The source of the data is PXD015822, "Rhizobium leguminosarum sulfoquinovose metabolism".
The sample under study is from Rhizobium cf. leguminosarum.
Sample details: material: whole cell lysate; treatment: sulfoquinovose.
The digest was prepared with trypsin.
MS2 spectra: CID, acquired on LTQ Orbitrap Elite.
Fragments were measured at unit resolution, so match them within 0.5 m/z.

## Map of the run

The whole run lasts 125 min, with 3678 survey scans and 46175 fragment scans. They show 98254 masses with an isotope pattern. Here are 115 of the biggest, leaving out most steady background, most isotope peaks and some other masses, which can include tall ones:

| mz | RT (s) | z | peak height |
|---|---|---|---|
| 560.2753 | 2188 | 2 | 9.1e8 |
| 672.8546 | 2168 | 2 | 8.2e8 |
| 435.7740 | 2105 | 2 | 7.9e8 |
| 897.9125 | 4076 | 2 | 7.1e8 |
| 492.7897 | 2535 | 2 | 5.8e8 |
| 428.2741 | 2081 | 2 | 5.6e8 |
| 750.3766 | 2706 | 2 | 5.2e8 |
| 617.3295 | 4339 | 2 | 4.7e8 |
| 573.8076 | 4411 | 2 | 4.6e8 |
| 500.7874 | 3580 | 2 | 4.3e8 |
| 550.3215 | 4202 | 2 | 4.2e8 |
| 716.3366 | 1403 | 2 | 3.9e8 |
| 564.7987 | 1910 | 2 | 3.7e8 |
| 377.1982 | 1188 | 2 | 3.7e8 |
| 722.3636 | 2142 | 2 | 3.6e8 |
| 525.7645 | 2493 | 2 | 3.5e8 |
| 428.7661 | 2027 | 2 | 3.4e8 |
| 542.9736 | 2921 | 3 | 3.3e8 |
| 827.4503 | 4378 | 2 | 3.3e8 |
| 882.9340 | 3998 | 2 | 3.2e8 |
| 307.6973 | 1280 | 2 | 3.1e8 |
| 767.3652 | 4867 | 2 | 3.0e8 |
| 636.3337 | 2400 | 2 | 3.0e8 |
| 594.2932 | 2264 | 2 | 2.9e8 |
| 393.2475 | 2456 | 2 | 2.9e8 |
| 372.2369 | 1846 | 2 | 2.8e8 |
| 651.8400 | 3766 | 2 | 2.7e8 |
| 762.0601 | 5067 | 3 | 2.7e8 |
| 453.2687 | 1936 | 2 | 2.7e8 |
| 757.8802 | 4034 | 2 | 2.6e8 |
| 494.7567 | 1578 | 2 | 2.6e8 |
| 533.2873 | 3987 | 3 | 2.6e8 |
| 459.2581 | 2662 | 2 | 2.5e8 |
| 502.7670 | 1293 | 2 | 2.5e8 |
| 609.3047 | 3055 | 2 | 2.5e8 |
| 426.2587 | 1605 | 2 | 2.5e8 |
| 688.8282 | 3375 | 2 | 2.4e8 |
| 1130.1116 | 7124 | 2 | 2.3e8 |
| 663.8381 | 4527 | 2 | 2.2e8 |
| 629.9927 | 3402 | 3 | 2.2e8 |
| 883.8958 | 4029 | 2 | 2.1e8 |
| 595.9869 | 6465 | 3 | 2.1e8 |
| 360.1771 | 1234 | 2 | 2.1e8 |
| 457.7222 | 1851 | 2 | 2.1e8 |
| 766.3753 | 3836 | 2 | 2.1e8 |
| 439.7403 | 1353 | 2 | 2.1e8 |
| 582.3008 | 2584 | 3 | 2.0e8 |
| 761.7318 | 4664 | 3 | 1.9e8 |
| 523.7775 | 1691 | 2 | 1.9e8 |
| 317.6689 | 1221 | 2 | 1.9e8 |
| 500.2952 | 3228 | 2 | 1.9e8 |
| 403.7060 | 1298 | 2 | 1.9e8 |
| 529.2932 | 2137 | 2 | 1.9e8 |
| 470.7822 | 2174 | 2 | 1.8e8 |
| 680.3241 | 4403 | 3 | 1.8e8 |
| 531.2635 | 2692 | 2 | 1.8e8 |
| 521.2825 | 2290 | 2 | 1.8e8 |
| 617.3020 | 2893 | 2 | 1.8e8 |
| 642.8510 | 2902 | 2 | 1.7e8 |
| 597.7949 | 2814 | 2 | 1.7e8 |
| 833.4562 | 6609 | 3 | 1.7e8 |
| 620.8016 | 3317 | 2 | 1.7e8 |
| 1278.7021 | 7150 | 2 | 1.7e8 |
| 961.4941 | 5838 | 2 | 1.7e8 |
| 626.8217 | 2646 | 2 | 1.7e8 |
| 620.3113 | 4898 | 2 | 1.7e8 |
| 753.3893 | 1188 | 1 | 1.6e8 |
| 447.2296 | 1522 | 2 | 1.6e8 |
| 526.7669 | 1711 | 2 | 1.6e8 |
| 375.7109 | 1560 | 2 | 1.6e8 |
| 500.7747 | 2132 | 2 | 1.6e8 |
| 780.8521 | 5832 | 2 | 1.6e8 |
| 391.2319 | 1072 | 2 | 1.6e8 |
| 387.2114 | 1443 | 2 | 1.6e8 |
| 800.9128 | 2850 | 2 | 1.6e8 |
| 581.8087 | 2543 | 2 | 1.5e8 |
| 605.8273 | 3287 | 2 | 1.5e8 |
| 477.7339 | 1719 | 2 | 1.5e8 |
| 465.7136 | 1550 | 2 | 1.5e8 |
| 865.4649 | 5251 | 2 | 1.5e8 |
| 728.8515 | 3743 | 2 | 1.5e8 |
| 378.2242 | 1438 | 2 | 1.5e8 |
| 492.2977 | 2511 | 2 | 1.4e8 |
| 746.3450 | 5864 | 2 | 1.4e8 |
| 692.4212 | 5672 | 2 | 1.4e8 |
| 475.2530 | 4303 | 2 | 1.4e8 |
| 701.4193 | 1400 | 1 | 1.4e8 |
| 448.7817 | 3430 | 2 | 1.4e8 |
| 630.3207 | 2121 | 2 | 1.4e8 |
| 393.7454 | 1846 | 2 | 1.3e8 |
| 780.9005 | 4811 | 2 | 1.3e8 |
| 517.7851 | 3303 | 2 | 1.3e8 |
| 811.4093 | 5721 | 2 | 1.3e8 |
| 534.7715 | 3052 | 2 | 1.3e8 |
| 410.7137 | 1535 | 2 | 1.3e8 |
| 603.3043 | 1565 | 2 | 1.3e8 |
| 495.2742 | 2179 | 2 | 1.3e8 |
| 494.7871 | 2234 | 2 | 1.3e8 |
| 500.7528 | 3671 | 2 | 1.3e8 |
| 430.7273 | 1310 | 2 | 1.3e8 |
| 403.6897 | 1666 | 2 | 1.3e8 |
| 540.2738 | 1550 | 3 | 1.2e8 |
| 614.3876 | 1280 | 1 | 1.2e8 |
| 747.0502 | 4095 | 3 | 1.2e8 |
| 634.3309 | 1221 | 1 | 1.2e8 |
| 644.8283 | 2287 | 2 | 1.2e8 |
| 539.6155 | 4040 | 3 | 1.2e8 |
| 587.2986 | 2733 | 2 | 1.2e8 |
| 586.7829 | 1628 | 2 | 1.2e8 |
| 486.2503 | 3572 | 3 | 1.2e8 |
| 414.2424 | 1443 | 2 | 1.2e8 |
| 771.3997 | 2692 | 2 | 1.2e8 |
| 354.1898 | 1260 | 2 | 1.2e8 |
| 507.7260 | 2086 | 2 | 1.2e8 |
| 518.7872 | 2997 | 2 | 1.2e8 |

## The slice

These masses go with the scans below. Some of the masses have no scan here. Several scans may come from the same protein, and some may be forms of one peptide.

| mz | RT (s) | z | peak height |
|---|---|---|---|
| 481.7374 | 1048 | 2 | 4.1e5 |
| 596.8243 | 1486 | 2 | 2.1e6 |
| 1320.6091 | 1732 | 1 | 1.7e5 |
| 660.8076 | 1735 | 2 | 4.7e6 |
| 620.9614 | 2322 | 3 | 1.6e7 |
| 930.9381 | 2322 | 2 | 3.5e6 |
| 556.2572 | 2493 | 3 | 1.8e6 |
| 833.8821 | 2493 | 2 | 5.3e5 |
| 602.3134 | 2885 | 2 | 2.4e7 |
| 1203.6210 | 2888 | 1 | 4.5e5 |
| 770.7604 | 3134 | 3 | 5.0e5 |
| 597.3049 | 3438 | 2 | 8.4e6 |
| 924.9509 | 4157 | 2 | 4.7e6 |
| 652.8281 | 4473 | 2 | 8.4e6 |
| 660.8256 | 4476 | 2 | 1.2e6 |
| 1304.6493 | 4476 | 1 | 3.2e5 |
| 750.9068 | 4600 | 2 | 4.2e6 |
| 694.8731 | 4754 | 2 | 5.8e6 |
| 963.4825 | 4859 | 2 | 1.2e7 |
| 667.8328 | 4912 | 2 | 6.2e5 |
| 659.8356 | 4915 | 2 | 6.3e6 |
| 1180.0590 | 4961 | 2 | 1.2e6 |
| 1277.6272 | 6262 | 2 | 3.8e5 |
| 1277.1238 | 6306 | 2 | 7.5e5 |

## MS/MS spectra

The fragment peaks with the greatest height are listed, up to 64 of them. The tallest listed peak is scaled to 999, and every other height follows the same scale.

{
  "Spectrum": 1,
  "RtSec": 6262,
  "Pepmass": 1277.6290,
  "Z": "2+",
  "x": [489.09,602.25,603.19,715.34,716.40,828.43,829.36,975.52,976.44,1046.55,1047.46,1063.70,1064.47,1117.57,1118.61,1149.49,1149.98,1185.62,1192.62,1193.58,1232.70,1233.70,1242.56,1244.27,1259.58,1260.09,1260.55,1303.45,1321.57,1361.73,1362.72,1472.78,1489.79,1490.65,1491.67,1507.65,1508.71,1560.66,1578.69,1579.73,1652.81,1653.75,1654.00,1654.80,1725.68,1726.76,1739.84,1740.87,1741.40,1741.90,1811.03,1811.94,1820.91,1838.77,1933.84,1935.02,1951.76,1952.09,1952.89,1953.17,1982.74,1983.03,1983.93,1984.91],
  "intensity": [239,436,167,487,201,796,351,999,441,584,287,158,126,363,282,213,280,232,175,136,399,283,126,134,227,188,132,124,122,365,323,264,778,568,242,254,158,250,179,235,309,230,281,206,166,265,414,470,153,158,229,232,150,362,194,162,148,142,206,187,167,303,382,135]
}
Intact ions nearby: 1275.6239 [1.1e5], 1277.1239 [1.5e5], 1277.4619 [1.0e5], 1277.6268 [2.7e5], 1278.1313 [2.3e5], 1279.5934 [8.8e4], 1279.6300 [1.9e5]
First choice: AIASVEGDASYQEDAAFLLLDQAR with an M+1 precursor
Certainty: very high, 99%
Source protein: a variant or close relative of Chaperone protein HtpG (htpG, A0A7Y2R8K5, Rhizobium laguerreae)
Ion assignments:
489.09,y4
602.25,y5
603.19,y5 M+1
715.34,y6
716.40,y6 M+1
828.43,y7
829.36,y7 M+1
975.52,y8
976.44,y8 M+1
1046.55,y9
1047.46,y9 M+1
1064.47,b11
1117.57,y10
1118.61,y10 M+1
1149.98,y21++
1192.62,b12
1193.58,b12 M+1
1232.70,y11
1233.70,y11 M+1
1303.45,b13-H2O
1321.57,b13
1361.73,y12
1362.72,y12 M+1
1472.78,y13-NH3
1489.79,y13
1490.65,y13 M+1
1507.65,b15
1508.71,b15 M+1
1560.66,b16-H2O
1578.69,b16
1652.81,y14
1653.75,y14 M+1
1725.68,b17
1739.84,y15
1740.87,y15 M+1
1838.77,b18
1933.84,b19-H2O
1935.02,b19-H2O M+1
1951.76,b19
1983.03,y18
1983.93,y18 M+1

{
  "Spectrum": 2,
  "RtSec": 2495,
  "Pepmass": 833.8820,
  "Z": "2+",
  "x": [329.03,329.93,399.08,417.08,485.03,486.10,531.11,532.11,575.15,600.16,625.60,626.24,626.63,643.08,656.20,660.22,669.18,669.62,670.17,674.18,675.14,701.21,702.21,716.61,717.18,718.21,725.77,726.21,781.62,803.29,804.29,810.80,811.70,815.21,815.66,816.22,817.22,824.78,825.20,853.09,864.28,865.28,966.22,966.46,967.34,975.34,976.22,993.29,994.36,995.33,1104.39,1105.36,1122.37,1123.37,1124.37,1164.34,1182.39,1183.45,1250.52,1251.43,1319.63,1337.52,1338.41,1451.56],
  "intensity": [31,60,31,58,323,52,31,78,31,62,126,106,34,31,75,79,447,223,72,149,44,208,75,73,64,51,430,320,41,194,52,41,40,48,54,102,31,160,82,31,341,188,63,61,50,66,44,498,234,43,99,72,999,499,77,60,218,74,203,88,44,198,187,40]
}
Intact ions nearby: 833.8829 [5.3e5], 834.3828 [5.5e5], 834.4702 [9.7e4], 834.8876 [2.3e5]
First choice: SEVTKEEYTDFYR
Certainty: very high, 99%
Source protein: a variant or close relative of Chaperone protein HtpG (htpG, A0A7Y2R8K5, Rhizobium laguerreae)
Ion assignments:
399.08,b4-H2O
417.08,b4
485.03,y3
486.10,y3 M+1
600.16,y4
625.60,y9++
656.20,b6-H2O
674.18,b6
675.14,b6 M+1
701.21,y5
702.21,y5 M+1
725.77,y11++
803.29,b7
804.29,b7 M+1
824.78,parent-H2O++
864.28,y6
865.28,y6 M+1
966.22,b8
975.34,y7-H2O
993.29,y7
994.36,y7 M+1
1104.39,y8-H2O
1122.37,y8
1123.37,y8 M+1
1164.34,b10-H2O
1182.39,b10
1183.45,b10 M+1
1250.52,y9
1251.43,y9 M+1

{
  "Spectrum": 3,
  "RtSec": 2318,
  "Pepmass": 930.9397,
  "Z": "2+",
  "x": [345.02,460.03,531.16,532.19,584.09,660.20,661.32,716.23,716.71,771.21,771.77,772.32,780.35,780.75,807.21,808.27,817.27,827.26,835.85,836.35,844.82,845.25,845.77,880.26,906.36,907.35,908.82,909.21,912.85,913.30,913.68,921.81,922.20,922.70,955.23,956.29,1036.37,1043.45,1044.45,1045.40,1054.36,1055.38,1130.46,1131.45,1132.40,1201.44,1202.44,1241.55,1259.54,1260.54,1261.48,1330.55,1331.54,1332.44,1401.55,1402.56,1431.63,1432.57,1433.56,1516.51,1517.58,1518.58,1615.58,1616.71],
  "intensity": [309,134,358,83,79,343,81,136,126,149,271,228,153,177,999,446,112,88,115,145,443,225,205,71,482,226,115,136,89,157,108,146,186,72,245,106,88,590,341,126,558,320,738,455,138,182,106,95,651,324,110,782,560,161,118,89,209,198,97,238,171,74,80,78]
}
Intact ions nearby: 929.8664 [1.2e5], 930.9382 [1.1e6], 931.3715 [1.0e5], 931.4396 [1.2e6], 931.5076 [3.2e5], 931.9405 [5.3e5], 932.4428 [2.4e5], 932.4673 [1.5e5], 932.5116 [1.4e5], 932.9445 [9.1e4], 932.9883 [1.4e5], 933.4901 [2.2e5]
First choice: TAEQTAESHVFEADVAR
Certainty: very high, 99%
Source protein: Chaperone protein HtpG (htpG, A0A7Y2R8K5, Rhizobium laguerreae)
Ion assignments:
345.02,y3
460.03,y4
531.16,y5 or b5
584.09,b6-H2O
660.20,y6
661.32,y6 M+1
716.23,y13++
780.75,y14++
807.21,y7
808.27,y7 M+1
844.82,y15++
880.26,y16++
906.36,y8
907.35,y8 M+1
921.81,parent-H2O++
955.23,b9
956.29,b9 M+1
1036.37,b10-H2O
1043.45,y9
1044.45,y9 M+1
1054.36,b10
1055.38,b10 M+1
1130.46,y10
1131.45,y10 M+1
1201.44,b11
1202.44,b11 M+1
1241.55,y11-H2O
1259.54,y11
1260.54,y11 M+1
1330.55,y12
1331.54,y12 M+1
1401.55,b13
1402.56,b13 M+1
1431.63,y13
1432.57,y13 M+1
1516.51,b14
1517.58,b14 M+1
1615.58,b15
1616.71,b15 M+1

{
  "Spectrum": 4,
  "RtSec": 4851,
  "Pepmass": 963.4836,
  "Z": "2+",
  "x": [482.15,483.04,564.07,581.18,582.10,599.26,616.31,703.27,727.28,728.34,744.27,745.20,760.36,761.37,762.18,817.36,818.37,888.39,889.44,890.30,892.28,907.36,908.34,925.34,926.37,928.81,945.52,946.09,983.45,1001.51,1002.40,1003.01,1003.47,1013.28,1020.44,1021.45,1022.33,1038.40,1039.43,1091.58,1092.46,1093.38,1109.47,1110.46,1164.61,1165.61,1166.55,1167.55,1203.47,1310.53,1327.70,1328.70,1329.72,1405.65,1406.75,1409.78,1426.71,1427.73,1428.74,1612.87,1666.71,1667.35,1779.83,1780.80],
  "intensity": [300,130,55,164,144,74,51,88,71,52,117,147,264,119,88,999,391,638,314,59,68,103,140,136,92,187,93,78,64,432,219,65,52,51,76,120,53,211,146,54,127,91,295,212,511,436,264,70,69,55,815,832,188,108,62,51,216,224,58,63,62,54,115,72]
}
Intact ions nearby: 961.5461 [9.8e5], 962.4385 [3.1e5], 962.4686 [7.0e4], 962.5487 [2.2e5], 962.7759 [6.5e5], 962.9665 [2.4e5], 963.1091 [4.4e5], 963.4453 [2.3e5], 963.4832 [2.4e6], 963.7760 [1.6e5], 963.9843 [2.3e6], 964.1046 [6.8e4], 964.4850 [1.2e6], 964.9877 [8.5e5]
First choice: EGQNAVYYLAGGSLDQLK
Certainty: very high, 99%
Source protein: a variant or close relative of Chaperone protein HtpG (htpG, A0A7Y2R8K5, Rhizobium laguerreae)
Ion assignments:
482.15,b5-H2O
581.18,b6-H2O
616.31,y5
703.27,y6
744.27,b7-H2O
745.20,b7-NH3
760.36,y7
761.37,y7 M+1
817.36,y8
818.37,y8 M+1
888.39,y9
889.44,y9 M+1
907.36,b8-H2O
908.34,b8-NH3
925.34,b8
926.37,b8 M+1
983.45,y10-H2O
1001.51,y10
1002.40,y10 M+1
1020.44,b9-H2O
1021.45,b9-NH3
1022.33,b9-NH3 M+1
1038.40,b9
1039.43,b9 M+1
1091.58,b10-H2O
1092.46,b10-NH3
1093.38,b10-NH3 M+1
1109.47,b10
1110.46,b10 M+1
1164.61,y11
1165.61,y11 M+1
1310.53,b13
1327.70,y12
1328.70,y12 M+1
1405.65,b14-H2O
1409.78,y13-NH3
1426.71,y13
1427.73,y13 M+1
1666.71,b16
1779.83,b17
1780.80,b17 M+1

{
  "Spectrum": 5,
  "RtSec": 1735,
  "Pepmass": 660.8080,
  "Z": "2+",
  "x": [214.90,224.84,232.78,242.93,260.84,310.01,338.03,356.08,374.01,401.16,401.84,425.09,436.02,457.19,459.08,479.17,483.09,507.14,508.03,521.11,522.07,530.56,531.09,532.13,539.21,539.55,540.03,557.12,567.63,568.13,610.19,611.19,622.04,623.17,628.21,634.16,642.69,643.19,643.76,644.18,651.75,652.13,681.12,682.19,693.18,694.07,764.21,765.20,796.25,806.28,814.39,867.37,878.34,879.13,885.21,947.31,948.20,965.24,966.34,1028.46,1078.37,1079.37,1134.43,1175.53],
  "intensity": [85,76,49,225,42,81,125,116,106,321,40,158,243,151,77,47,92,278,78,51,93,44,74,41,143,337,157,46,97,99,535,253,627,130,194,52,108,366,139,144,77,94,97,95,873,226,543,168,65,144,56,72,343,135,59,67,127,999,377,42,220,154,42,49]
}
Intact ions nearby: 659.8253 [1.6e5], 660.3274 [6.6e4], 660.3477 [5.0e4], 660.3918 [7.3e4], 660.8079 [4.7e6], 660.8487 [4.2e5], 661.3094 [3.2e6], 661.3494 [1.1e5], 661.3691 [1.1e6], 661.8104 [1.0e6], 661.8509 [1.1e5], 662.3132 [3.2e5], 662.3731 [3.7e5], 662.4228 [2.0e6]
First choice: ELISNAADAC[Carbamidomethyl]EK
Certainty: very high, 99%
Source protein: Chaperone protein HtpG (htpG, A0A7Y2R8K5, Rhizobium laguerreae)
Ion assignments:
214.90,a2
242.93,b2
338.03,b3-H2O or y6-H2O++
356.08,b3
425.09,b4-H2O
436.02,y3
483.09,y9++
507.14,y4
508.03,y4 M+1
539.21,b5-H2O
539.55,y10++
557.12,b5
610.19,b6-H2O
622.04,y5
623.17,y5 M+1
628.21,b6
651.75,parent-H2O++
693.18,y6
694.07,y6 M+1
764.21,y7
765.20,y7 M+1
796.25,b8-H2O
814.39,b8
867.37,b9-H2O
878.34,y8
885.21,b9
947.31,y9-H2O
965.24,y9
966.34,y9 M+1
1028.46,b10-NH3
1078.37,y10
1079.37,y10 M+1

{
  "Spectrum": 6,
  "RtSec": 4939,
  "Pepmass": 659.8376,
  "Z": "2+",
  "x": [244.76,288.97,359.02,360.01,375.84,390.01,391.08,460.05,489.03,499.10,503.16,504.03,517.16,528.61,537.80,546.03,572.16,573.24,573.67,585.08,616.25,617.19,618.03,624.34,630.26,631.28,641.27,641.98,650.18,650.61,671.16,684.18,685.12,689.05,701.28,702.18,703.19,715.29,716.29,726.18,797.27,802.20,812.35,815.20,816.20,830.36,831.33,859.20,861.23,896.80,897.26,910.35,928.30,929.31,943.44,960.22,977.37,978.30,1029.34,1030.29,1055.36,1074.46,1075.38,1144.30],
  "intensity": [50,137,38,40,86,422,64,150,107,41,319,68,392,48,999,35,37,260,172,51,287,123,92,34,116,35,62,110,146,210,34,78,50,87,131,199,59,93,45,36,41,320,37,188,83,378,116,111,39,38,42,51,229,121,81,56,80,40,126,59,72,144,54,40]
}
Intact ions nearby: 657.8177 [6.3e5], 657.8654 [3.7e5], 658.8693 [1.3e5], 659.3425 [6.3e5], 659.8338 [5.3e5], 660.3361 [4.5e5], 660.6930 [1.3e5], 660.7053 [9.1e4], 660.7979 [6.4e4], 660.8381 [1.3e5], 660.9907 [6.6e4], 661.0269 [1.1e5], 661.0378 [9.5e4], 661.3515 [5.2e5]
First choice: DEMIEALGTIAR
Certainty: very high, 99%
Source protein: a variant or close relative of Chaperone protein HtpG (htpG, A0A7Y2R8K5, Rhizobium laguerreae)
Ion assignments:
359.02,y3
375.84,b3
460.05,y4
489.03,b4
499.10,y5-H2O
517.16,y5
537.80,y10++
630.26,y6
631.28,y6 M+1
650.61,parent-H2O++
671.16,b6-H2O
684.18,y7-NH3
689.05,b6
701.28,y7
802.20,b7
812.35,y8-H2O
830.36,y8
831.33,y8 M+1
859.20,b8
943.44,y9
960.22,b9
1055.36,b10-H2O
1074.46,y10
1075.38,y10 M+1
1144.30,b11

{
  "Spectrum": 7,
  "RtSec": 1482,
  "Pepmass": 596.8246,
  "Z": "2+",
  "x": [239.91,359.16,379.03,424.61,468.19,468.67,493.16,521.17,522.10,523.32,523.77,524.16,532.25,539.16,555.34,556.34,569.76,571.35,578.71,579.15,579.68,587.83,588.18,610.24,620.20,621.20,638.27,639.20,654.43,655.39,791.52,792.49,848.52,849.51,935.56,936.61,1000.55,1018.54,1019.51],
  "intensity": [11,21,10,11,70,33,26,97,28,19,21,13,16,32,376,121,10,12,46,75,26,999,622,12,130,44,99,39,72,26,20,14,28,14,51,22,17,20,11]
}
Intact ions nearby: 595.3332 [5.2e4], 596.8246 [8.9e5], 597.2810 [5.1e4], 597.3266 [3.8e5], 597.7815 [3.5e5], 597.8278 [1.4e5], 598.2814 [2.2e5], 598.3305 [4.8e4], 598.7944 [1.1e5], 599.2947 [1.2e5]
First choice: EQSGHVPVAIR
Certainty: very high, 99%
Source protein: a variant or close relative of Chaperone protein HtpG (htpG, A0A7Y2R8K5, Rhizobium laguerreae)
Ion assignments:
359.16,y3
468.19,y9++
521.17,b5-H2O
539.16,b5
555.34,y5
556.34,y5 M+1
587.83,parent-H2O++
620.20,b6-H2O
638.27,b6
639.20,b6 M+1
654.43,y6
655.39,y6 M+1
791.52,y7
848.52,y8
849.51,y8 M+1
935.56,y9
936.61,y9 M+1
1000.55,b10-H2O
1018.54,b10
1019.51,b10 M+1

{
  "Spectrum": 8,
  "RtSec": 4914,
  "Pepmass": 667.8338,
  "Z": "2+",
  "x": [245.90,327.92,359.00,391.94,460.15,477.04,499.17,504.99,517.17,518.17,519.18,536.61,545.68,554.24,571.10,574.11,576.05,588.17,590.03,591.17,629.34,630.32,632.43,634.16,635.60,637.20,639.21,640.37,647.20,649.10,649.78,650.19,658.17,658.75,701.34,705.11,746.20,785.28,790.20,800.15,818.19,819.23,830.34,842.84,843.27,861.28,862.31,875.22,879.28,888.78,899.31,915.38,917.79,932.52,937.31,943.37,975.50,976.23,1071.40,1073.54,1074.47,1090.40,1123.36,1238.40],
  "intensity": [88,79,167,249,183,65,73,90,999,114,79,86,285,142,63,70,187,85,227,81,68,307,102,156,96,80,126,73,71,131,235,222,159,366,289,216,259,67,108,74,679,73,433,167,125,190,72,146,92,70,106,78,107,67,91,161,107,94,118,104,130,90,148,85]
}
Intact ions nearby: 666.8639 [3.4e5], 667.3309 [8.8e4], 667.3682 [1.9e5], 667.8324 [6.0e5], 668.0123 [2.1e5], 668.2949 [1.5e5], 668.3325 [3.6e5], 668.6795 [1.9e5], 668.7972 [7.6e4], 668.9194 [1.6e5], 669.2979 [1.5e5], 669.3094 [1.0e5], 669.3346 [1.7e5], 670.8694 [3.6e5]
Relative to scan 6, this peptide measures about 15.99 Da heavier. The peaks in common include that scan's y3, y4, y5, y6, y7, y8 and y9. Moved by the same mass: scan 6's b3 to 391.94, b4 to 504.99, b6 to 705.11, b7 to 818.19, b8 to 875.22.
First choice: DEM[Oxidation]IEALGTIAR
Certainty: very high, 99%
Source protein: a variant or close relative of Chaperone protein HtpG (htpG, A0A7Y2R8K5, Rhizobium laguerreae)
Ion assignments:
245.90,y2
359.00,y3
391.94,b3
460.15,y4
477.04,a4
499.17,y5-H2O
504.99,b4
517.17,y5
518.17,y5 M+1
545.68,y10++
630.32,y6
634.16,b5
658.75,parent-H2O++
701.34,y7
705.11,b6
790.20,a7
800.15,b7-H2O
818.19,b7
819.23,b7 M+1
830.34,y8
875.22,b8
943.37,y9
976.23,b9
1071.40,b10-H2O
1090.40,y10

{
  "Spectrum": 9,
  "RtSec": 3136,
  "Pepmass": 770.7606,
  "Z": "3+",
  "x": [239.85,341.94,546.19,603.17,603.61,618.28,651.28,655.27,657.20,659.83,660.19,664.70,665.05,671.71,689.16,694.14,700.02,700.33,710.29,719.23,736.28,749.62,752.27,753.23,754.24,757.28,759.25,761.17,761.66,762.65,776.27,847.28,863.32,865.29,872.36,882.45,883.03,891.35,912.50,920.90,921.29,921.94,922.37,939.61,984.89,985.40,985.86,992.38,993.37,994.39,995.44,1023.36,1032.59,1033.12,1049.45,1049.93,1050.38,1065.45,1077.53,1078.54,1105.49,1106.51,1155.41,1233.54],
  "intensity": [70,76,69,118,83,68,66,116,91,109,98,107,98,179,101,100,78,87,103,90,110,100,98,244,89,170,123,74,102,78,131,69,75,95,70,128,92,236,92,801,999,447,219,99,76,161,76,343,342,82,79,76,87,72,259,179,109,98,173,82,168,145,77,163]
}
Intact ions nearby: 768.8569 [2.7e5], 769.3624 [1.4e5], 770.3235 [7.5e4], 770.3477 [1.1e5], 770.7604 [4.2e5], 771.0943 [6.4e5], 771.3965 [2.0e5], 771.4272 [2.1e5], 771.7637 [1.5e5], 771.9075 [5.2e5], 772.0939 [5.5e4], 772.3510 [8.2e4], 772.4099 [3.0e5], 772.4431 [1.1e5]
First choice: VIEKPGKEPVQITDGTALWTK
Certainty: moderate, 70%
Other possibilities: LVEKPGKEPVQITDGTALWTK (very low, 30%)
Source protein: a variant or close relative of Chaperone protein HtpG (htpG, A0A7Y2R8K5, Rhizobium laguerreae), if the peptide is right
Ion assignments, assuming the first:
603.17,b11++
618.28,y5
657.20,y18+++
659.83,b12++
700.02,y19+++
710.29,b13++
719.23,y6
752.27,b7
776.27,y7
872.36,y16++
882.45,b17++
891.35,y8
921.29,y17++
985.40,y18++
992.38,y9
1049.45,y19++
1077.53,b10
1078.54,b10 M+1
1105.49,y10
1106.51,y10 M+1
1233.54,y11

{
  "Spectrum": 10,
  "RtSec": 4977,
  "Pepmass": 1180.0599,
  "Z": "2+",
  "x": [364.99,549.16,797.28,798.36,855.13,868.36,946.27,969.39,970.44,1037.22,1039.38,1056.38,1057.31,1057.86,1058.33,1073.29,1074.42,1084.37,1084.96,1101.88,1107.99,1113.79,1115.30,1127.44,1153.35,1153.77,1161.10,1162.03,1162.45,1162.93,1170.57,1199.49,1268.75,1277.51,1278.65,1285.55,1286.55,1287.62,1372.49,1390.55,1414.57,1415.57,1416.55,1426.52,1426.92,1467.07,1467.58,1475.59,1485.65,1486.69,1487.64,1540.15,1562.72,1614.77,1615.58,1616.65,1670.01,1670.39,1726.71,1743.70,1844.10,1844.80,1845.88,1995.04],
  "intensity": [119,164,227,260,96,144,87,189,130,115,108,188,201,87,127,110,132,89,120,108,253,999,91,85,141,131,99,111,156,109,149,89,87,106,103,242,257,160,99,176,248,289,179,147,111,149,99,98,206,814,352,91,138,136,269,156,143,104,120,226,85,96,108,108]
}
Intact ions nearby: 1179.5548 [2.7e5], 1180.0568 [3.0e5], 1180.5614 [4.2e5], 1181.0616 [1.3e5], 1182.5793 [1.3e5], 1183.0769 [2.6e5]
First choice: LDGQTTQEPDSGN[Deamidated]M[Oxidation]ATFLAFAK
Certainty: low, 60%
Source protein: a variant or close relative of Chaperone protein HtpG (htpG, A0A7Y2R8K5, Rhizobium laguerreae), if the peptide is right
Ion assignments:
364.99,y3
549.16,y5
797.28,y7
855.13,b8-H2O
868.36,y8
1057.31,a10
1372.49,y13-NH3
1486.69,y14
1487.64,y14 M+1
1615.58,y15
1616.65,y15 M+1
1726.71,y16-NH3
1743.70,y16
1844.80,y17
1845.88,y17 M+1

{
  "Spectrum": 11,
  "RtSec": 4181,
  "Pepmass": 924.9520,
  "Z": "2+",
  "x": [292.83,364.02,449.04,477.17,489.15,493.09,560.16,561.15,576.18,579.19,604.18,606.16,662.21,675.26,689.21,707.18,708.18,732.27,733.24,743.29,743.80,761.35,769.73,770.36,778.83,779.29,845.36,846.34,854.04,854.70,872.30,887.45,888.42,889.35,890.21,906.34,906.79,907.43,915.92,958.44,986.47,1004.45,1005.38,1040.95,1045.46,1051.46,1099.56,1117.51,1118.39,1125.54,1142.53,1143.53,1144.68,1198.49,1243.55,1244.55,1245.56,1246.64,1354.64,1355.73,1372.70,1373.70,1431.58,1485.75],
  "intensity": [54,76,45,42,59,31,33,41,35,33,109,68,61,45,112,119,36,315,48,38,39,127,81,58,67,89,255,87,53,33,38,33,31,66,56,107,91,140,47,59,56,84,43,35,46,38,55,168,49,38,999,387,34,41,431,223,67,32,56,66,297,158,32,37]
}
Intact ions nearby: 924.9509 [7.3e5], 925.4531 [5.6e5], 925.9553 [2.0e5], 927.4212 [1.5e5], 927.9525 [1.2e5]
First choice: YEAIETPSLLGADAENR
Certainty: very high, 99%
Source protein: Chaperone protein HtpG (htpG, A0A7Y2R8K5, Rhizobium laguerreae)
Ion assignments:
364.02,b3
477.17,b4
489.15,y4
604.18,y5
606.16,b5
675.26,y6
689.21,b6-H2O
707.18,b6
708.18,b6 M+1
732.27,y7
733.24,y7 M+1
743.29,y14++
779.29,y15++
845.36,y8
846.34,y8 M+1
915.92,parent-H2O++
958.44,y9
986.47,b9-H2O
1004.45,b9
1005.38,b9 M+1
1045.46,y10
1099.56,b10-H2O
1117.51,b10
1118.39,b10 M+1
1125.54,y11-NH3
1142.53,y11
1143.53,y11 M+1
1243.55,y12
1244.55,y12 M+1
1245.56,b12
1246.64,b12 M+1
1354.64,y13-H2O
1372.70,y13
1373.70,y13 M+1
1431.58,b14
1485.75,y14

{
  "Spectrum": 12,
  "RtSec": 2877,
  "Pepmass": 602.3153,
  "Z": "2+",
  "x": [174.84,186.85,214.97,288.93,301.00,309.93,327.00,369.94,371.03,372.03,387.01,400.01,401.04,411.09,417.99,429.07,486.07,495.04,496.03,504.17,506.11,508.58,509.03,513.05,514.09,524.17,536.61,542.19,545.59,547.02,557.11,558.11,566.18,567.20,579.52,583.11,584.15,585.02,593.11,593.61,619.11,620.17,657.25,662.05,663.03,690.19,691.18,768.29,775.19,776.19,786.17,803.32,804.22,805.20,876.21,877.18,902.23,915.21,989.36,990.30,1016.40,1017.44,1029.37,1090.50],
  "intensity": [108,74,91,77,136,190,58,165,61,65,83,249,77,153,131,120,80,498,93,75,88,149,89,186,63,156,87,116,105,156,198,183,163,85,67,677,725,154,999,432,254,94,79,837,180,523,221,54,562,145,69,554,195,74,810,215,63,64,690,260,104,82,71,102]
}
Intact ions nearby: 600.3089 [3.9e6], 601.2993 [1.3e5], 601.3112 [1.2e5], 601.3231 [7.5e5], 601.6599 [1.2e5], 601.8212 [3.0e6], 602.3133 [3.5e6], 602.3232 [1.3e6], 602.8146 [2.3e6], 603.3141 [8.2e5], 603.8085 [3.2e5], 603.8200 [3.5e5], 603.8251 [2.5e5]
First choice: ITLTLDEENR
Certainty: very high, 99%
Source protein: Chaperone protein HtpG (htpG, A0A7Y2R8K5, Rhizobium laguerreae)
Ion assignments:
174.84,y1
186.85,a2
214.97,b2
288.93,y2
309.93,b3-H2O
400.01,y3-H2O
411.09,b4-H2O
417.99,y3
429.07,b4
495.04,y8++
524.17,b5-H2O
542.19,b5
545.59,y9++
547.02,y4
593.11,parent-H2O++
657.25,b6
662.05,y5
663.03,y5 M+1
768.29,b7-H2O
775.19,y6
776.19,y6 M+1
786.17,b7
876.21,y7
877.18,y7 M+1
915.21,b8
989.36,y8
990.30,y8 M+1
1029.37,b9
1090.50,y9

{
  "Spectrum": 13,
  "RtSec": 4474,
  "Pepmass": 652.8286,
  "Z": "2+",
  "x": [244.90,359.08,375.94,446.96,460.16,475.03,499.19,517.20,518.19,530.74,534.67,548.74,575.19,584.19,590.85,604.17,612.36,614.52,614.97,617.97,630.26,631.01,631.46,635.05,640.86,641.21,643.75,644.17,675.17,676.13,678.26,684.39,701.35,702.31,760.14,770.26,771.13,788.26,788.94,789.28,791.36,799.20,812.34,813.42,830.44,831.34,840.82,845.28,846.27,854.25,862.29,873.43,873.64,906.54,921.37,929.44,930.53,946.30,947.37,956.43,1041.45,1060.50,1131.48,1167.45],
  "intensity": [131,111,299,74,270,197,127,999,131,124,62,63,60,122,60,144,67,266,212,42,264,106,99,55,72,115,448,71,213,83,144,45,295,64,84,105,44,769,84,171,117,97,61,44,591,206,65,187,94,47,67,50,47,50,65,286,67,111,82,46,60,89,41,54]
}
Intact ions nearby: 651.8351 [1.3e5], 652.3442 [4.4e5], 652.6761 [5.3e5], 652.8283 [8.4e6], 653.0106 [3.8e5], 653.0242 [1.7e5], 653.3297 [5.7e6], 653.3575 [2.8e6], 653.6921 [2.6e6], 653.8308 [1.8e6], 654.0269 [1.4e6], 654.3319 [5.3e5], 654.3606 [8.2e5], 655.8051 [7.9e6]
First choice: DEMVEALGTIAR
Certainty: very high, 99%
Source protein: Chaperone protein HtpG (htpG, A0A7Y2R8K5, Rhizobium laguerreae)
Ion assignments:
244.90,b2
359.08,y3
375.94,b3
460.16,y4
475.03,b4
499.19,y5-H2O
517.20,y5
518.19,y5 M+1
530.74,y10++
604.17,b5
612.36,y6-H2O
630.26,y6
643.75,parent-H2O++
675.17,b6
676.13,b6 M+1
684.39,y7-NH3
701.35,y7
702.31,y7 M+1
770.26,b7-H2O
771.13,b7-H2O M+1
788.26,b7
812.34,y8-H2O
830.44,y8
831.34,y8 M+1
845.28,b8
846.27,b8 M+1
929.44,y9
930.53,y9 M+1
946.30,b9
947.37,b9 M+1
1041.45,b10-H2O
1060.50,y10

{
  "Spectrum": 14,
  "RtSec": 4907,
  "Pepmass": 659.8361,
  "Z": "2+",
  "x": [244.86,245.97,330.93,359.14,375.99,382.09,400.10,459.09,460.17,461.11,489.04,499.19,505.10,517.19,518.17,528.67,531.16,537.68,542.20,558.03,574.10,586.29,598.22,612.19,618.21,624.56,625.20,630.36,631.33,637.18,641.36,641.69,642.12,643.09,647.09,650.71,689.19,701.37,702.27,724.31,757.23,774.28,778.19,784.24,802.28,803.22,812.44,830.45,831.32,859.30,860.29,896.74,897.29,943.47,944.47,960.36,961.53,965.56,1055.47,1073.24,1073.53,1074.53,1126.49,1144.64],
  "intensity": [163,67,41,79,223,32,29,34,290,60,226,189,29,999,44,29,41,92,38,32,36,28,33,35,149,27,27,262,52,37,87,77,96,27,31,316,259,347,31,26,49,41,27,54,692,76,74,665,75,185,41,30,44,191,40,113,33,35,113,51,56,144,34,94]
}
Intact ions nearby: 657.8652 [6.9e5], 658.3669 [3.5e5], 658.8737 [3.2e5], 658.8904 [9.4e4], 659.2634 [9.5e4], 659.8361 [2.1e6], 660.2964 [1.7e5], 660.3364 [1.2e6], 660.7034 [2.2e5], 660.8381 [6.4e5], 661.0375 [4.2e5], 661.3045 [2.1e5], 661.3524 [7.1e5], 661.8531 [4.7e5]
The same precursor as scan 6. Shared peaks include that scan's y4, y5, y6, y7, y8, y9, y10 and y10++.
First choice: DEMIEALGTIAR
Certainty: very high, 99%
Source protein: a variant or close relative of Chaperone protein HtpG (htpG, A0A7Y2R8K5, Rhizobium laguerreae)
Ion assignments:
244.86,b2
359.14,y3
375.99,b3
460.17,y4
489.04,b4
499.19,y5-H2O
517.19,y5
518.17,y5 M+1
537.68,y10++
618.21,b5
630.36,y6
631.33,y6 M+1
650.71,parent-H2O++
689.19,b6
701.37,y7
702.27,y7 M+1
774.28,a7
784.24,b7-H2O
802.28,b7
803.22,b7 M+1
812.44,y8-H2O
830.45,y8
859.30,b8
860.29,b8 M+1
943.47,y9
944.47,y9 M+1
960.36,b9
961.53,b9 M+1
1055.47,b10-H2O
1073.53,b10
1074.53,y10
1126.49,b11-H2O
1144.64,b11

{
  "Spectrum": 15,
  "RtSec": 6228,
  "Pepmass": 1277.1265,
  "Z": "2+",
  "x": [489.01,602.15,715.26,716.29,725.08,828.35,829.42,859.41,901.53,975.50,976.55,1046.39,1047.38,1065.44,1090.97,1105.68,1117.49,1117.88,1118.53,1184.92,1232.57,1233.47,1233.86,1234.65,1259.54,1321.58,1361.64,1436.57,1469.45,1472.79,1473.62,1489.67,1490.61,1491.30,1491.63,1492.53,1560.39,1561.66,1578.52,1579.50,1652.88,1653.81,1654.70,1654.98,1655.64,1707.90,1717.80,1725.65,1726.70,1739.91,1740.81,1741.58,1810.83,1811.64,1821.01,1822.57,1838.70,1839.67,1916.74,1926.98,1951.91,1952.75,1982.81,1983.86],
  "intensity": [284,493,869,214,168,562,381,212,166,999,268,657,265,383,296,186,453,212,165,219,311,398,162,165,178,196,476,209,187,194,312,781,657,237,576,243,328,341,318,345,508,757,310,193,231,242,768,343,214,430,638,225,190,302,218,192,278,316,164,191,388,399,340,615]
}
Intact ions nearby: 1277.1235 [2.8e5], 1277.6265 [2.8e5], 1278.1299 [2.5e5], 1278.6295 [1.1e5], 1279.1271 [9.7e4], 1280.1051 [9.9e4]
First choice: AIASVEGDASYQEDAAFLLLDQAR
Certainty: very high, 99%
Source protein: a variant or close relative of Chaperone protein HtpG (htpG, A0A7Y2R8K5, Rhizobium laguerreae)
Ion assignments:
489.01,y4
602.15,y5
715.26,y6
716.29,y6 M+1
828.35,y7
829.42,y7 M+1
975.50,y8
976.55,y8 M+1
1046.39,b11-H2O or y9
1117.49,y10
1184.92,y22++
1232.57,y11
1321.58,b13
1361.64,y12
1436.57,b14
1489.67,y13
1490.61,y13 M+1
1578.52,b16
1579.50,b16 M+1
1652.88,y14
1725.65,b17
1726.70,b17 M+1
1739.91,y15
1810.83,y16
1838.70,b18
1839.67,b18 M+1
1951.91,b19
1952.75,b19 M+1
1982.81,y18

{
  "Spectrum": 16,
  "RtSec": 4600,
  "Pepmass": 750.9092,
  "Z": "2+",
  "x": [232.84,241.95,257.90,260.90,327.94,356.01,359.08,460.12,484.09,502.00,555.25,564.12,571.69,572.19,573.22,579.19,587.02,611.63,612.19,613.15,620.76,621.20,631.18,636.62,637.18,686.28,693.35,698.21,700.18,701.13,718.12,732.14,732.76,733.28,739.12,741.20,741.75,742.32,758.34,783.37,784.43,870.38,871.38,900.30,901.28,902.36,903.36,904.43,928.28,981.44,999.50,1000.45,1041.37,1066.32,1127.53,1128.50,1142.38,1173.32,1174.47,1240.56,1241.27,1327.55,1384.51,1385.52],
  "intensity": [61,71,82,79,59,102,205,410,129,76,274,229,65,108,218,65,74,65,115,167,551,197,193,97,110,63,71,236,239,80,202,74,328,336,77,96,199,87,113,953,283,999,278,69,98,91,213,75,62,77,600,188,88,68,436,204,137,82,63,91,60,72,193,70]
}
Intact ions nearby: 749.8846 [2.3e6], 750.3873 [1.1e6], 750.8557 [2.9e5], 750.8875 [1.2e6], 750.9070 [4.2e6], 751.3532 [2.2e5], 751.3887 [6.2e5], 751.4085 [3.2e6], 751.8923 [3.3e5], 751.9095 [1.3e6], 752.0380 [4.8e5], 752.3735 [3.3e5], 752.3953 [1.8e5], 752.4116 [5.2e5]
First choice: EMIQESPILTAIR
Certainty: very high, 99%
Source protein: a variant or close relative of Chaperone protein HtpG (htpG, A0A7Y2R8K5, Rhizobium laguerreae)
Ion assignments:
232.84,a2
260.90,b2
356.01,b3-H2O
359.08,y3
460.12,y4
484.09,b4-H2O
502.00,b4
555.25,y5-H2O or y10-H2O++
564.12,y10++
573.22,y5
613.15,b5-H2O
620.76,y11++
631.18,b5
700.18,b6-H2O
718.12,b6
741.75,parent-H2O++
783.37,y7
784.43,y7 M+1
870.38,y8
871.38,y8 M+1
900.30,a8
928.28,b8
981.44,y9-H2O
999.50,y9
1000.45,y9 M+1
1041.37,b9
1127.53,y10
1128.50,y10 M+1
1142.38,b10
1240.56,y11

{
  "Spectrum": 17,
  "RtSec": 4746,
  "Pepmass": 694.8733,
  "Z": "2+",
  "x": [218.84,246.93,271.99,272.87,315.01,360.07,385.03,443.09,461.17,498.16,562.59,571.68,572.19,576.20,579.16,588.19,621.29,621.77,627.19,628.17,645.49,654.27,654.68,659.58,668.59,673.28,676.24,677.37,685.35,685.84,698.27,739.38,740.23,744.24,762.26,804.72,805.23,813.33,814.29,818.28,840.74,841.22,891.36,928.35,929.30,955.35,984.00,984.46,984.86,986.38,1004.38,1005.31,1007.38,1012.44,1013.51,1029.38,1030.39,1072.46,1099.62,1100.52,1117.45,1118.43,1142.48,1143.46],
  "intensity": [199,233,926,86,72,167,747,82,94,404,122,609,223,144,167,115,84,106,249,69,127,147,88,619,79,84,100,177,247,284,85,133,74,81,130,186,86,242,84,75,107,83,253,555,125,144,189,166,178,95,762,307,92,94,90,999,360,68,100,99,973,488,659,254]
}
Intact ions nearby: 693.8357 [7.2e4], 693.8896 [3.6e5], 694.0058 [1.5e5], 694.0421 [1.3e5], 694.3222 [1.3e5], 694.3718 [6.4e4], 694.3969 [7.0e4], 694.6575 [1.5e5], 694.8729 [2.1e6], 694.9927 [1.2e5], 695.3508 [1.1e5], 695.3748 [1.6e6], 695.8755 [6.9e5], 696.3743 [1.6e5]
First choice: VFITDDAELLPR
Certainty: very high, 99%
Source protein: a variant or close relative of Chaperone protein HtpG (htpG, A0A7Y2R8K5, Rhizobium laguerreae)
Ion assignments:
246.93,b2
271.99,y2
360.07,b3
385.03,y3
443.09,b4-H2O
461.17,b4
498.16,y4
571.68,y10++
576.20,b5
627.19,y5
628.17,y5 M+1
645.49,y11++
673.28,b6-H2O
685.84,parent-H2O++
698.27,y6
744.24,b7-H2O
762.26,b7
813.33,y7
814.29,y7 M+1
891.36,b8
928.35,y8
929.30,y8 M+1
986.38,b9-H2O
1004.38,b9
1005.31,b9 M+1
1029.38,y9
1030.39,y9 M+1
1117.45,b10
1118.43,b10 M+1
1142.48,y10
1143.46,y10 M+1

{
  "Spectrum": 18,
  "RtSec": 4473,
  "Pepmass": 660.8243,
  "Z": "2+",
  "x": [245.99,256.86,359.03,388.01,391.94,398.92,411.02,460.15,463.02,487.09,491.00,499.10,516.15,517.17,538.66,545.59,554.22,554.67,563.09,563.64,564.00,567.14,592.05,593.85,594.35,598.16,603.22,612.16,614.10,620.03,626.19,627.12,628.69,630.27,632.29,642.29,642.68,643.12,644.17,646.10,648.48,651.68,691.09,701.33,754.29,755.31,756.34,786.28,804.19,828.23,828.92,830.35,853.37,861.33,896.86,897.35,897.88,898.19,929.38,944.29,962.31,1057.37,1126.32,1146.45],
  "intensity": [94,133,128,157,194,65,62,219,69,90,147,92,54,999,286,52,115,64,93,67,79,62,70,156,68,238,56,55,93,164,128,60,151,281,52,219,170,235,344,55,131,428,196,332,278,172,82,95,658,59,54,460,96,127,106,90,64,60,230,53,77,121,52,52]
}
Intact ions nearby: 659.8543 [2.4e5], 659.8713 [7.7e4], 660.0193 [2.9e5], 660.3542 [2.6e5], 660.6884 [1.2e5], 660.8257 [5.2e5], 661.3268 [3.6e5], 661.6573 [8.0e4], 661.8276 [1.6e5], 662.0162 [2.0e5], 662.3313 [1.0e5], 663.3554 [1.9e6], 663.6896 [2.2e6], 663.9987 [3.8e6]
Compared with scan 13, the neutral mass is about 15.99 Da heavier. Recurring here: scan 13's y3, y4, y5, y6, y7, y8 and y9. Moved by the same mass: that scan's b3 to 391.94, b4 to 491.00, b5 to 620.03, b6 to 691.09, b7 to 804.19.
First choice: DEM[Oxidation]VEALGTIAR
Certainty: very high, 99%
Source protein: Chaperone protein HtpG (htpG, A0A7Y2R8K5, Rhizobium laguerreae)
Ion assignments:
245.99,y2
359.03,y3
391.94,b3
460.15,y4
463.02,a4
491.00,b4
499.10,y5-H2O
517.17,y5
538.66,y10++
592.05,a5
603.22,y11++
612.16,y6-H2O
620.03,b5
630.27,y6
651.68,parent-H2O++
691.09,b6
701.33,y7
786.28,b7-H2O
804.19,b7
830.35,y8
861.33,b8
929.38,y9
944.29,b9-H2O
962.31,b9
1057.37,b10-H2O
1146.45,b11

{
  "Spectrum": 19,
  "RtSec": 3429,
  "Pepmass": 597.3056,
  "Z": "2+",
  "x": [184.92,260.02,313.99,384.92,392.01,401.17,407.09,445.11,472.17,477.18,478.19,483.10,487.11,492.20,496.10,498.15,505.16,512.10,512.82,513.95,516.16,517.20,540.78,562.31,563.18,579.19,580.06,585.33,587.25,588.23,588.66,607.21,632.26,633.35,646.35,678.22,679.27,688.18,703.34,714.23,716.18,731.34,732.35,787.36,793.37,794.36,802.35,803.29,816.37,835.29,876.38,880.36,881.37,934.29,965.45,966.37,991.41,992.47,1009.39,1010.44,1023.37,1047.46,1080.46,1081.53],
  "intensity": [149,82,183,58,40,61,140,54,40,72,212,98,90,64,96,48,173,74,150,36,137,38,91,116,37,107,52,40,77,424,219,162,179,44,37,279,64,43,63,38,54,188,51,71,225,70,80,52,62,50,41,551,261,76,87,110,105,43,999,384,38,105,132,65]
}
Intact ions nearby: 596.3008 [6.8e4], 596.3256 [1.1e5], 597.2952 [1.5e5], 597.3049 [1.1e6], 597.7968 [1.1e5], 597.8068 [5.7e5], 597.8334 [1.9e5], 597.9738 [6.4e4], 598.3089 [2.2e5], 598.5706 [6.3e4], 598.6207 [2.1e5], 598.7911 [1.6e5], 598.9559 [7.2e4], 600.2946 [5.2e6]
First choice: LAESDAEAFLK
Certainty: very high, 99%
Source protein: a variant or close relative of Chaperone protein HtpG (htpG, A0A7Y2R8K5, Rhizobium laguerreae)
Ion assignments:
184.92,b2
260.02,y2
313.99,b3
401.17,b4
407.09,y3
478.19,y4
496.10,y9-H2O++
498.15,b5-H2O
505.16,y9++
516.16,b5
517.20,b5 M+1
540.78,y10++
587.25,b6
588.23,parent-H2O++
607.21,y5
678.22,y6
679.27,y6 M+1
688.18,a7
716.18,b7
787.36,b8
793.37,y7
794.36,y7 M+1
880.36,y8
881.37,y8 M+1
934.29,b9
991.41,y9-H2O
992.47,y9-H2O M+1
1009.39,y9
1010.44,y9 M+1
1047.46,b10
1080.46,y10
1081.53,y10 M+1

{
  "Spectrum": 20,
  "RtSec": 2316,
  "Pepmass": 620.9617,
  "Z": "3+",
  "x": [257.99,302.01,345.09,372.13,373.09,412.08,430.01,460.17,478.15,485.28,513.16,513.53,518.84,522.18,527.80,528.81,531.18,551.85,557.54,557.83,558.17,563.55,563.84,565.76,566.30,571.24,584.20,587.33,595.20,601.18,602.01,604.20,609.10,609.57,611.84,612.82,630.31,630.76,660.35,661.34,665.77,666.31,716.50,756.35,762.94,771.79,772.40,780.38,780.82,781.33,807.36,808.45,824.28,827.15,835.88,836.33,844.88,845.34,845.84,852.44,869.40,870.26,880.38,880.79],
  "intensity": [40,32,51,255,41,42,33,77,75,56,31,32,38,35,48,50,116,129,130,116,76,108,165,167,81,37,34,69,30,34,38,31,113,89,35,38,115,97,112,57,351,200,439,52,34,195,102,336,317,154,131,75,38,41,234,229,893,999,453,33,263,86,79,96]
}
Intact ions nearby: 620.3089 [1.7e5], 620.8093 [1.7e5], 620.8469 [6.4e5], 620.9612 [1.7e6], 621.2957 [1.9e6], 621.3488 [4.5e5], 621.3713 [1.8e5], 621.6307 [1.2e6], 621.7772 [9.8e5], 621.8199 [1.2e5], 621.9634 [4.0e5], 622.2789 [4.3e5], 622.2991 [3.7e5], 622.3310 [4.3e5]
The same neutral mass as scan 3, in a different charge state and at about the same time. The peaks in common include that scan's y3, y4, y6, y7, y13++ and y14++.
First choice: TAEQTAESHVFEADVAR
Certainty: very high, 99%
Source protein: Chaperone protein HtpG (htpG, A0A7Y2R8K5, Rhizobium laguerreae)
Ion assignments:
302.01,b3
345.09,y3
430.01,b4
460.17,y4
522.18,y9++
527.80,b10++
531.18,y5 or b5
563.84,y15+++
565.76,y10++
584.20,b6-H2O
630.31,y11++
660.35,y6
661.34,y6 M+1
665.77,y12++ or b12++
716.50,y13++
780.38,y14++
807.36,y7
845.34,y15++
880.79,y16++

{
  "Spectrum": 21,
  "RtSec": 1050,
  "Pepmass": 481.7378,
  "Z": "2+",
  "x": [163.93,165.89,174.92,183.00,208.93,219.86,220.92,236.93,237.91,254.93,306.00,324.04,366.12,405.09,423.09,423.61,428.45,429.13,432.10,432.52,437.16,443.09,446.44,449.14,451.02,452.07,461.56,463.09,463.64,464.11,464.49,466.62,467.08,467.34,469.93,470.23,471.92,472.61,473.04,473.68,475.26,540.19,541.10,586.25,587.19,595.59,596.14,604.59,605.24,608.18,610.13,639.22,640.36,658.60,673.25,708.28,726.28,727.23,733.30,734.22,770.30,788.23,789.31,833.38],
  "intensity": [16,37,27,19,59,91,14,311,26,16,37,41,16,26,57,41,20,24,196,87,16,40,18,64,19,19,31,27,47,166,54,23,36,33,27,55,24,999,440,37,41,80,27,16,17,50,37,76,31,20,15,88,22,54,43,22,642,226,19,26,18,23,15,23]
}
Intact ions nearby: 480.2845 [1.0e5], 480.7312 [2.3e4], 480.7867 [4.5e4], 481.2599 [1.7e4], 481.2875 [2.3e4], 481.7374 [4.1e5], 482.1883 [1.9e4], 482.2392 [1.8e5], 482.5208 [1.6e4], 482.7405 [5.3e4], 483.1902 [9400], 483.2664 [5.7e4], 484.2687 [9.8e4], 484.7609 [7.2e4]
First choice: VHSVYSDR
Certainty: very high, 99%
Source protein: Chaperone protein HtpG (htpG, A0A7Y2R8K5, Rhizobium laguerreae)
Ion assignments:
236.93,b2
306.00,b3-H2O
324.04,b3
405.09,b4-H2O
432.10,y7++
472.61,parent-H2O++
540.19,y4
541.10,y4 M+1
586.25,b5
639.22,y5
640.36,y5 M+1
673.25,b6
708.28,y6-H2O
726.28,y6
727.23,y6 M+1
770.30,b7-H2O
788.23,b7
789.31,b7 M+1

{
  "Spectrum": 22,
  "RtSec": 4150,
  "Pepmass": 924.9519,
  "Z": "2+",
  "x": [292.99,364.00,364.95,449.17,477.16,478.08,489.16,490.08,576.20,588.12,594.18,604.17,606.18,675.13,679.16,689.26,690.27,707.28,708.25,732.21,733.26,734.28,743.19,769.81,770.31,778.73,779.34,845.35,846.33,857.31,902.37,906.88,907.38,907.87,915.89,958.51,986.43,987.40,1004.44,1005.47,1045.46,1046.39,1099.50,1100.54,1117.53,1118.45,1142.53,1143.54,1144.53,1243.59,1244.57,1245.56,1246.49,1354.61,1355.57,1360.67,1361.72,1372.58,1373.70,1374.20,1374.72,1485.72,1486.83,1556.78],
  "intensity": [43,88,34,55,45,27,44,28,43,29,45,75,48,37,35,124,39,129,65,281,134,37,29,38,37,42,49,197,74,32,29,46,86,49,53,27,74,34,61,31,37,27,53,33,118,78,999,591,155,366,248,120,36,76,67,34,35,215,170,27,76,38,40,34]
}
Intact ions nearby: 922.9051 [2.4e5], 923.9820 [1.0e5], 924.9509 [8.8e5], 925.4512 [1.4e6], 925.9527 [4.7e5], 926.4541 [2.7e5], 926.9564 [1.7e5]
Same precursor as scan 11. Recurring here: scan 11's y7, y8, y9, y10, y11, y12, y13 and y14.
First choice: YEAIETPSLLGADAENR
Certainty: very high, 99%
Source protein: Chaperone protein HtpG (htpG, A0A7Y2R8K5, Rhizobium laguerreae)
Ion assignments:
292.99,b2
364.00,b3
449.17,a4
477.16,b4
489.16,y4
588.12,b5-H2O
604.17,y5
606.18,b5
675.13,y6
689.26,b6-H2O
707.28,b6
708.25,b6 M+1
732.21,y7
733.26,y7 M+1
845.35,y8
846.33,y8 M+1
915.89,parent-H2O++
958.51,y9
986.43,b9-H2O
987.40,b9-H2O M+1
1004.44,b9
1005.47,b9 M+1
1045.46,y10
1046.39,y10 M+1
1099.50,b10-H2O
1100.54,b10-H2O M+1
1117.53,b10
1118.45,b10 M+1
1142.53,y11
1143.54,y11 M+1
1243.59,y12
1244.57,y12 M+1
1354.61,y13-H2O
1360.67,b13
1361.72,b13 M+1
1372.58,y13
1373.70,y13 M+1
1485.72,y14
1486.83,y14 M+1
1556.78,y15

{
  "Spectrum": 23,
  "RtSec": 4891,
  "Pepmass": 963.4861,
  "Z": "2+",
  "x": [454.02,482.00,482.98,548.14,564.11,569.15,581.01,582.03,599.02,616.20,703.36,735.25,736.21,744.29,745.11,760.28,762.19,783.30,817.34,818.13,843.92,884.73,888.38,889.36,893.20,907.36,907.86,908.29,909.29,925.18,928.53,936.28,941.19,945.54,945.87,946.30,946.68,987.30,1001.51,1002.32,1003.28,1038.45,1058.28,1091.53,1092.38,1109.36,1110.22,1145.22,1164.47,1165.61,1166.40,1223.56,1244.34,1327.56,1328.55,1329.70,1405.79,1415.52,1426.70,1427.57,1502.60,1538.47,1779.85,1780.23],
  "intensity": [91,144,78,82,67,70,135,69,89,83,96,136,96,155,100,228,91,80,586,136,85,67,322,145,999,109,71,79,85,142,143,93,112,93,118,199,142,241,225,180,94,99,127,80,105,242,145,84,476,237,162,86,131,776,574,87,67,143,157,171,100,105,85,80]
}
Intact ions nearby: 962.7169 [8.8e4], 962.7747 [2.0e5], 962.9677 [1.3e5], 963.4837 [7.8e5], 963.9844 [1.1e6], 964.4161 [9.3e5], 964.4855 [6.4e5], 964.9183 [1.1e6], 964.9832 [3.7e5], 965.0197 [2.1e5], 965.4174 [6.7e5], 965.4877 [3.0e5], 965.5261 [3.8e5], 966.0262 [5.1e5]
Same precursor as scan 4. Recurring here: scan 4's y6, y7, y8, y9, y10, y11, y12 and y13.
First choice: EGQNAVYYLAGGSLDQLK
Certainty: very high, 99%
Source protein: a variant or close relative of Chaperone protein HtpG (htpG, A0A7Y2R8K5, Rhizobium laguerreae)
Ion assignments:
482.00,b5-H2O
599.02,b6
616.20,y5
703.36,y6
744.29,b7-H2O
760.28,y7
762.19,b7
817.34,y8
888.38,y9
889.36,y9 M+1
907.36,b8-H2O
925.18,b8
1001.51,y10
1002.32,y10 M+1
1038.45,b9
1091.53,b10-H2O
1092.38,b10-NH3
1109.36,b10
1110.22,b10 M+1
1164.47,y11
1165.61,y11 M+1
1223.56,b12
1327.56,y12
1328.55,y12 M+1
1426.70,y13
1427.57,y13 M+1
1538.47,b15
1779.85,b17 or y17-NH3

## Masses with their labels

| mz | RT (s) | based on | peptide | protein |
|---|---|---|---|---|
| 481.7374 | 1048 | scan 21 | VHSVYSDR | htpG |
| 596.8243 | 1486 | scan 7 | EQSGHVPVAIR | a variant or close relative of htpG |
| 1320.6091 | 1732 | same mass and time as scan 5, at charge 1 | ELISNAADAC[Carbamidomethyl]EK | htpG |
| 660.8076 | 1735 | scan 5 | ELISNAADAC[Carbamidomethyl]EK | htpG |
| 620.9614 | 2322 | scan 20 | TAEQTAESHVFEADVAR | htpG |
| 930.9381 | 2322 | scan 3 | TAEQTAESHVFEADVAR | htpG |
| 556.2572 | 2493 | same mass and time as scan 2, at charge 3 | SEVTKEEYTDFYR | a variant or close relative of htpG |
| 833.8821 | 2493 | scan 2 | SEVTKEEYTDFYR | a variant or close relative of htpG |
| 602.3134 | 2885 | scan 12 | ITLTLDEENR | htpG |
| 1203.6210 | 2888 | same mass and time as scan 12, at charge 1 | ITLTLDEENR | htpG |
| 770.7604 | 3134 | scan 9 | VIEKPGKEPVQITDGTALWTK (uncertain) | a variant or close relative of htpG, if the peptide is right |
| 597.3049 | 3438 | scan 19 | LAESDAEAFLK | a variant or close relative of htpG |
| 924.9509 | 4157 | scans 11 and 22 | YEAIETPSLLGADAENR | htpG |
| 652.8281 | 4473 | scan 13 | DEMVEALGTIAR | htpG |
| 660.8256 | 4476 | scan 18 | DEM[Oxidation]VEALGTIAR | htpG |
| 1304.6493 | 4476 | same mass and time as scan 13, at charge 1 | DEMVEALGTIAR | htpG |
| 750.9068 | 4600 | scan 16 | EMIQESPILTAIR | a variant or close relative of htpG |
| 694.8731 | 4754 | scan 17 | VFITDDAELLPR | a variant or close relative of htpG |
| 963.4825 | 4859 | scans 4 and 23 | EGQNAVYYLAGGSLDQLK | a variant or close relative of htpG |
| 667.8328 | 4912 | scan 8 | DEM[Oxidation]IEALGTIAR | a variant or close relative of htpG |
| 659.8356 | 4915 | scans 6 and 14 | DEMIEALGTIAR | a variant or close relative of htpG |
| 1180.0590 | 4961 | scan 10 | LDGQTTQEPDSGN[Deamidated]M[Oxidation]ATFLAFAK (uncertain) | a variant or close relative of htpG, if the peptide is right |
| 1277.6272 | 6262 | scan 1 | AIASVEGDASYQEDAAFLLLDQAR with an M+1 precursor | a variant or close relative of htpG |
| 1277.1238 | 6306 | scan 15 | AIASVEGDASYQEDAAFLLLDQAR | a variant or close relative of htpG |

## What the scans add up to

- Scans 1, 2, 3, 4, 5, 6, 7, 8, 11, 12, 13, 14, 15, 16, 17, 18, 19, 20, 21, 22 and 23: 14 peptides of Chaperone protein HtpG (htpG, A0A7Y2R8K5, Rhizobium laguerreae) or of its close relatives. Scans 9 and 10 may belong here too.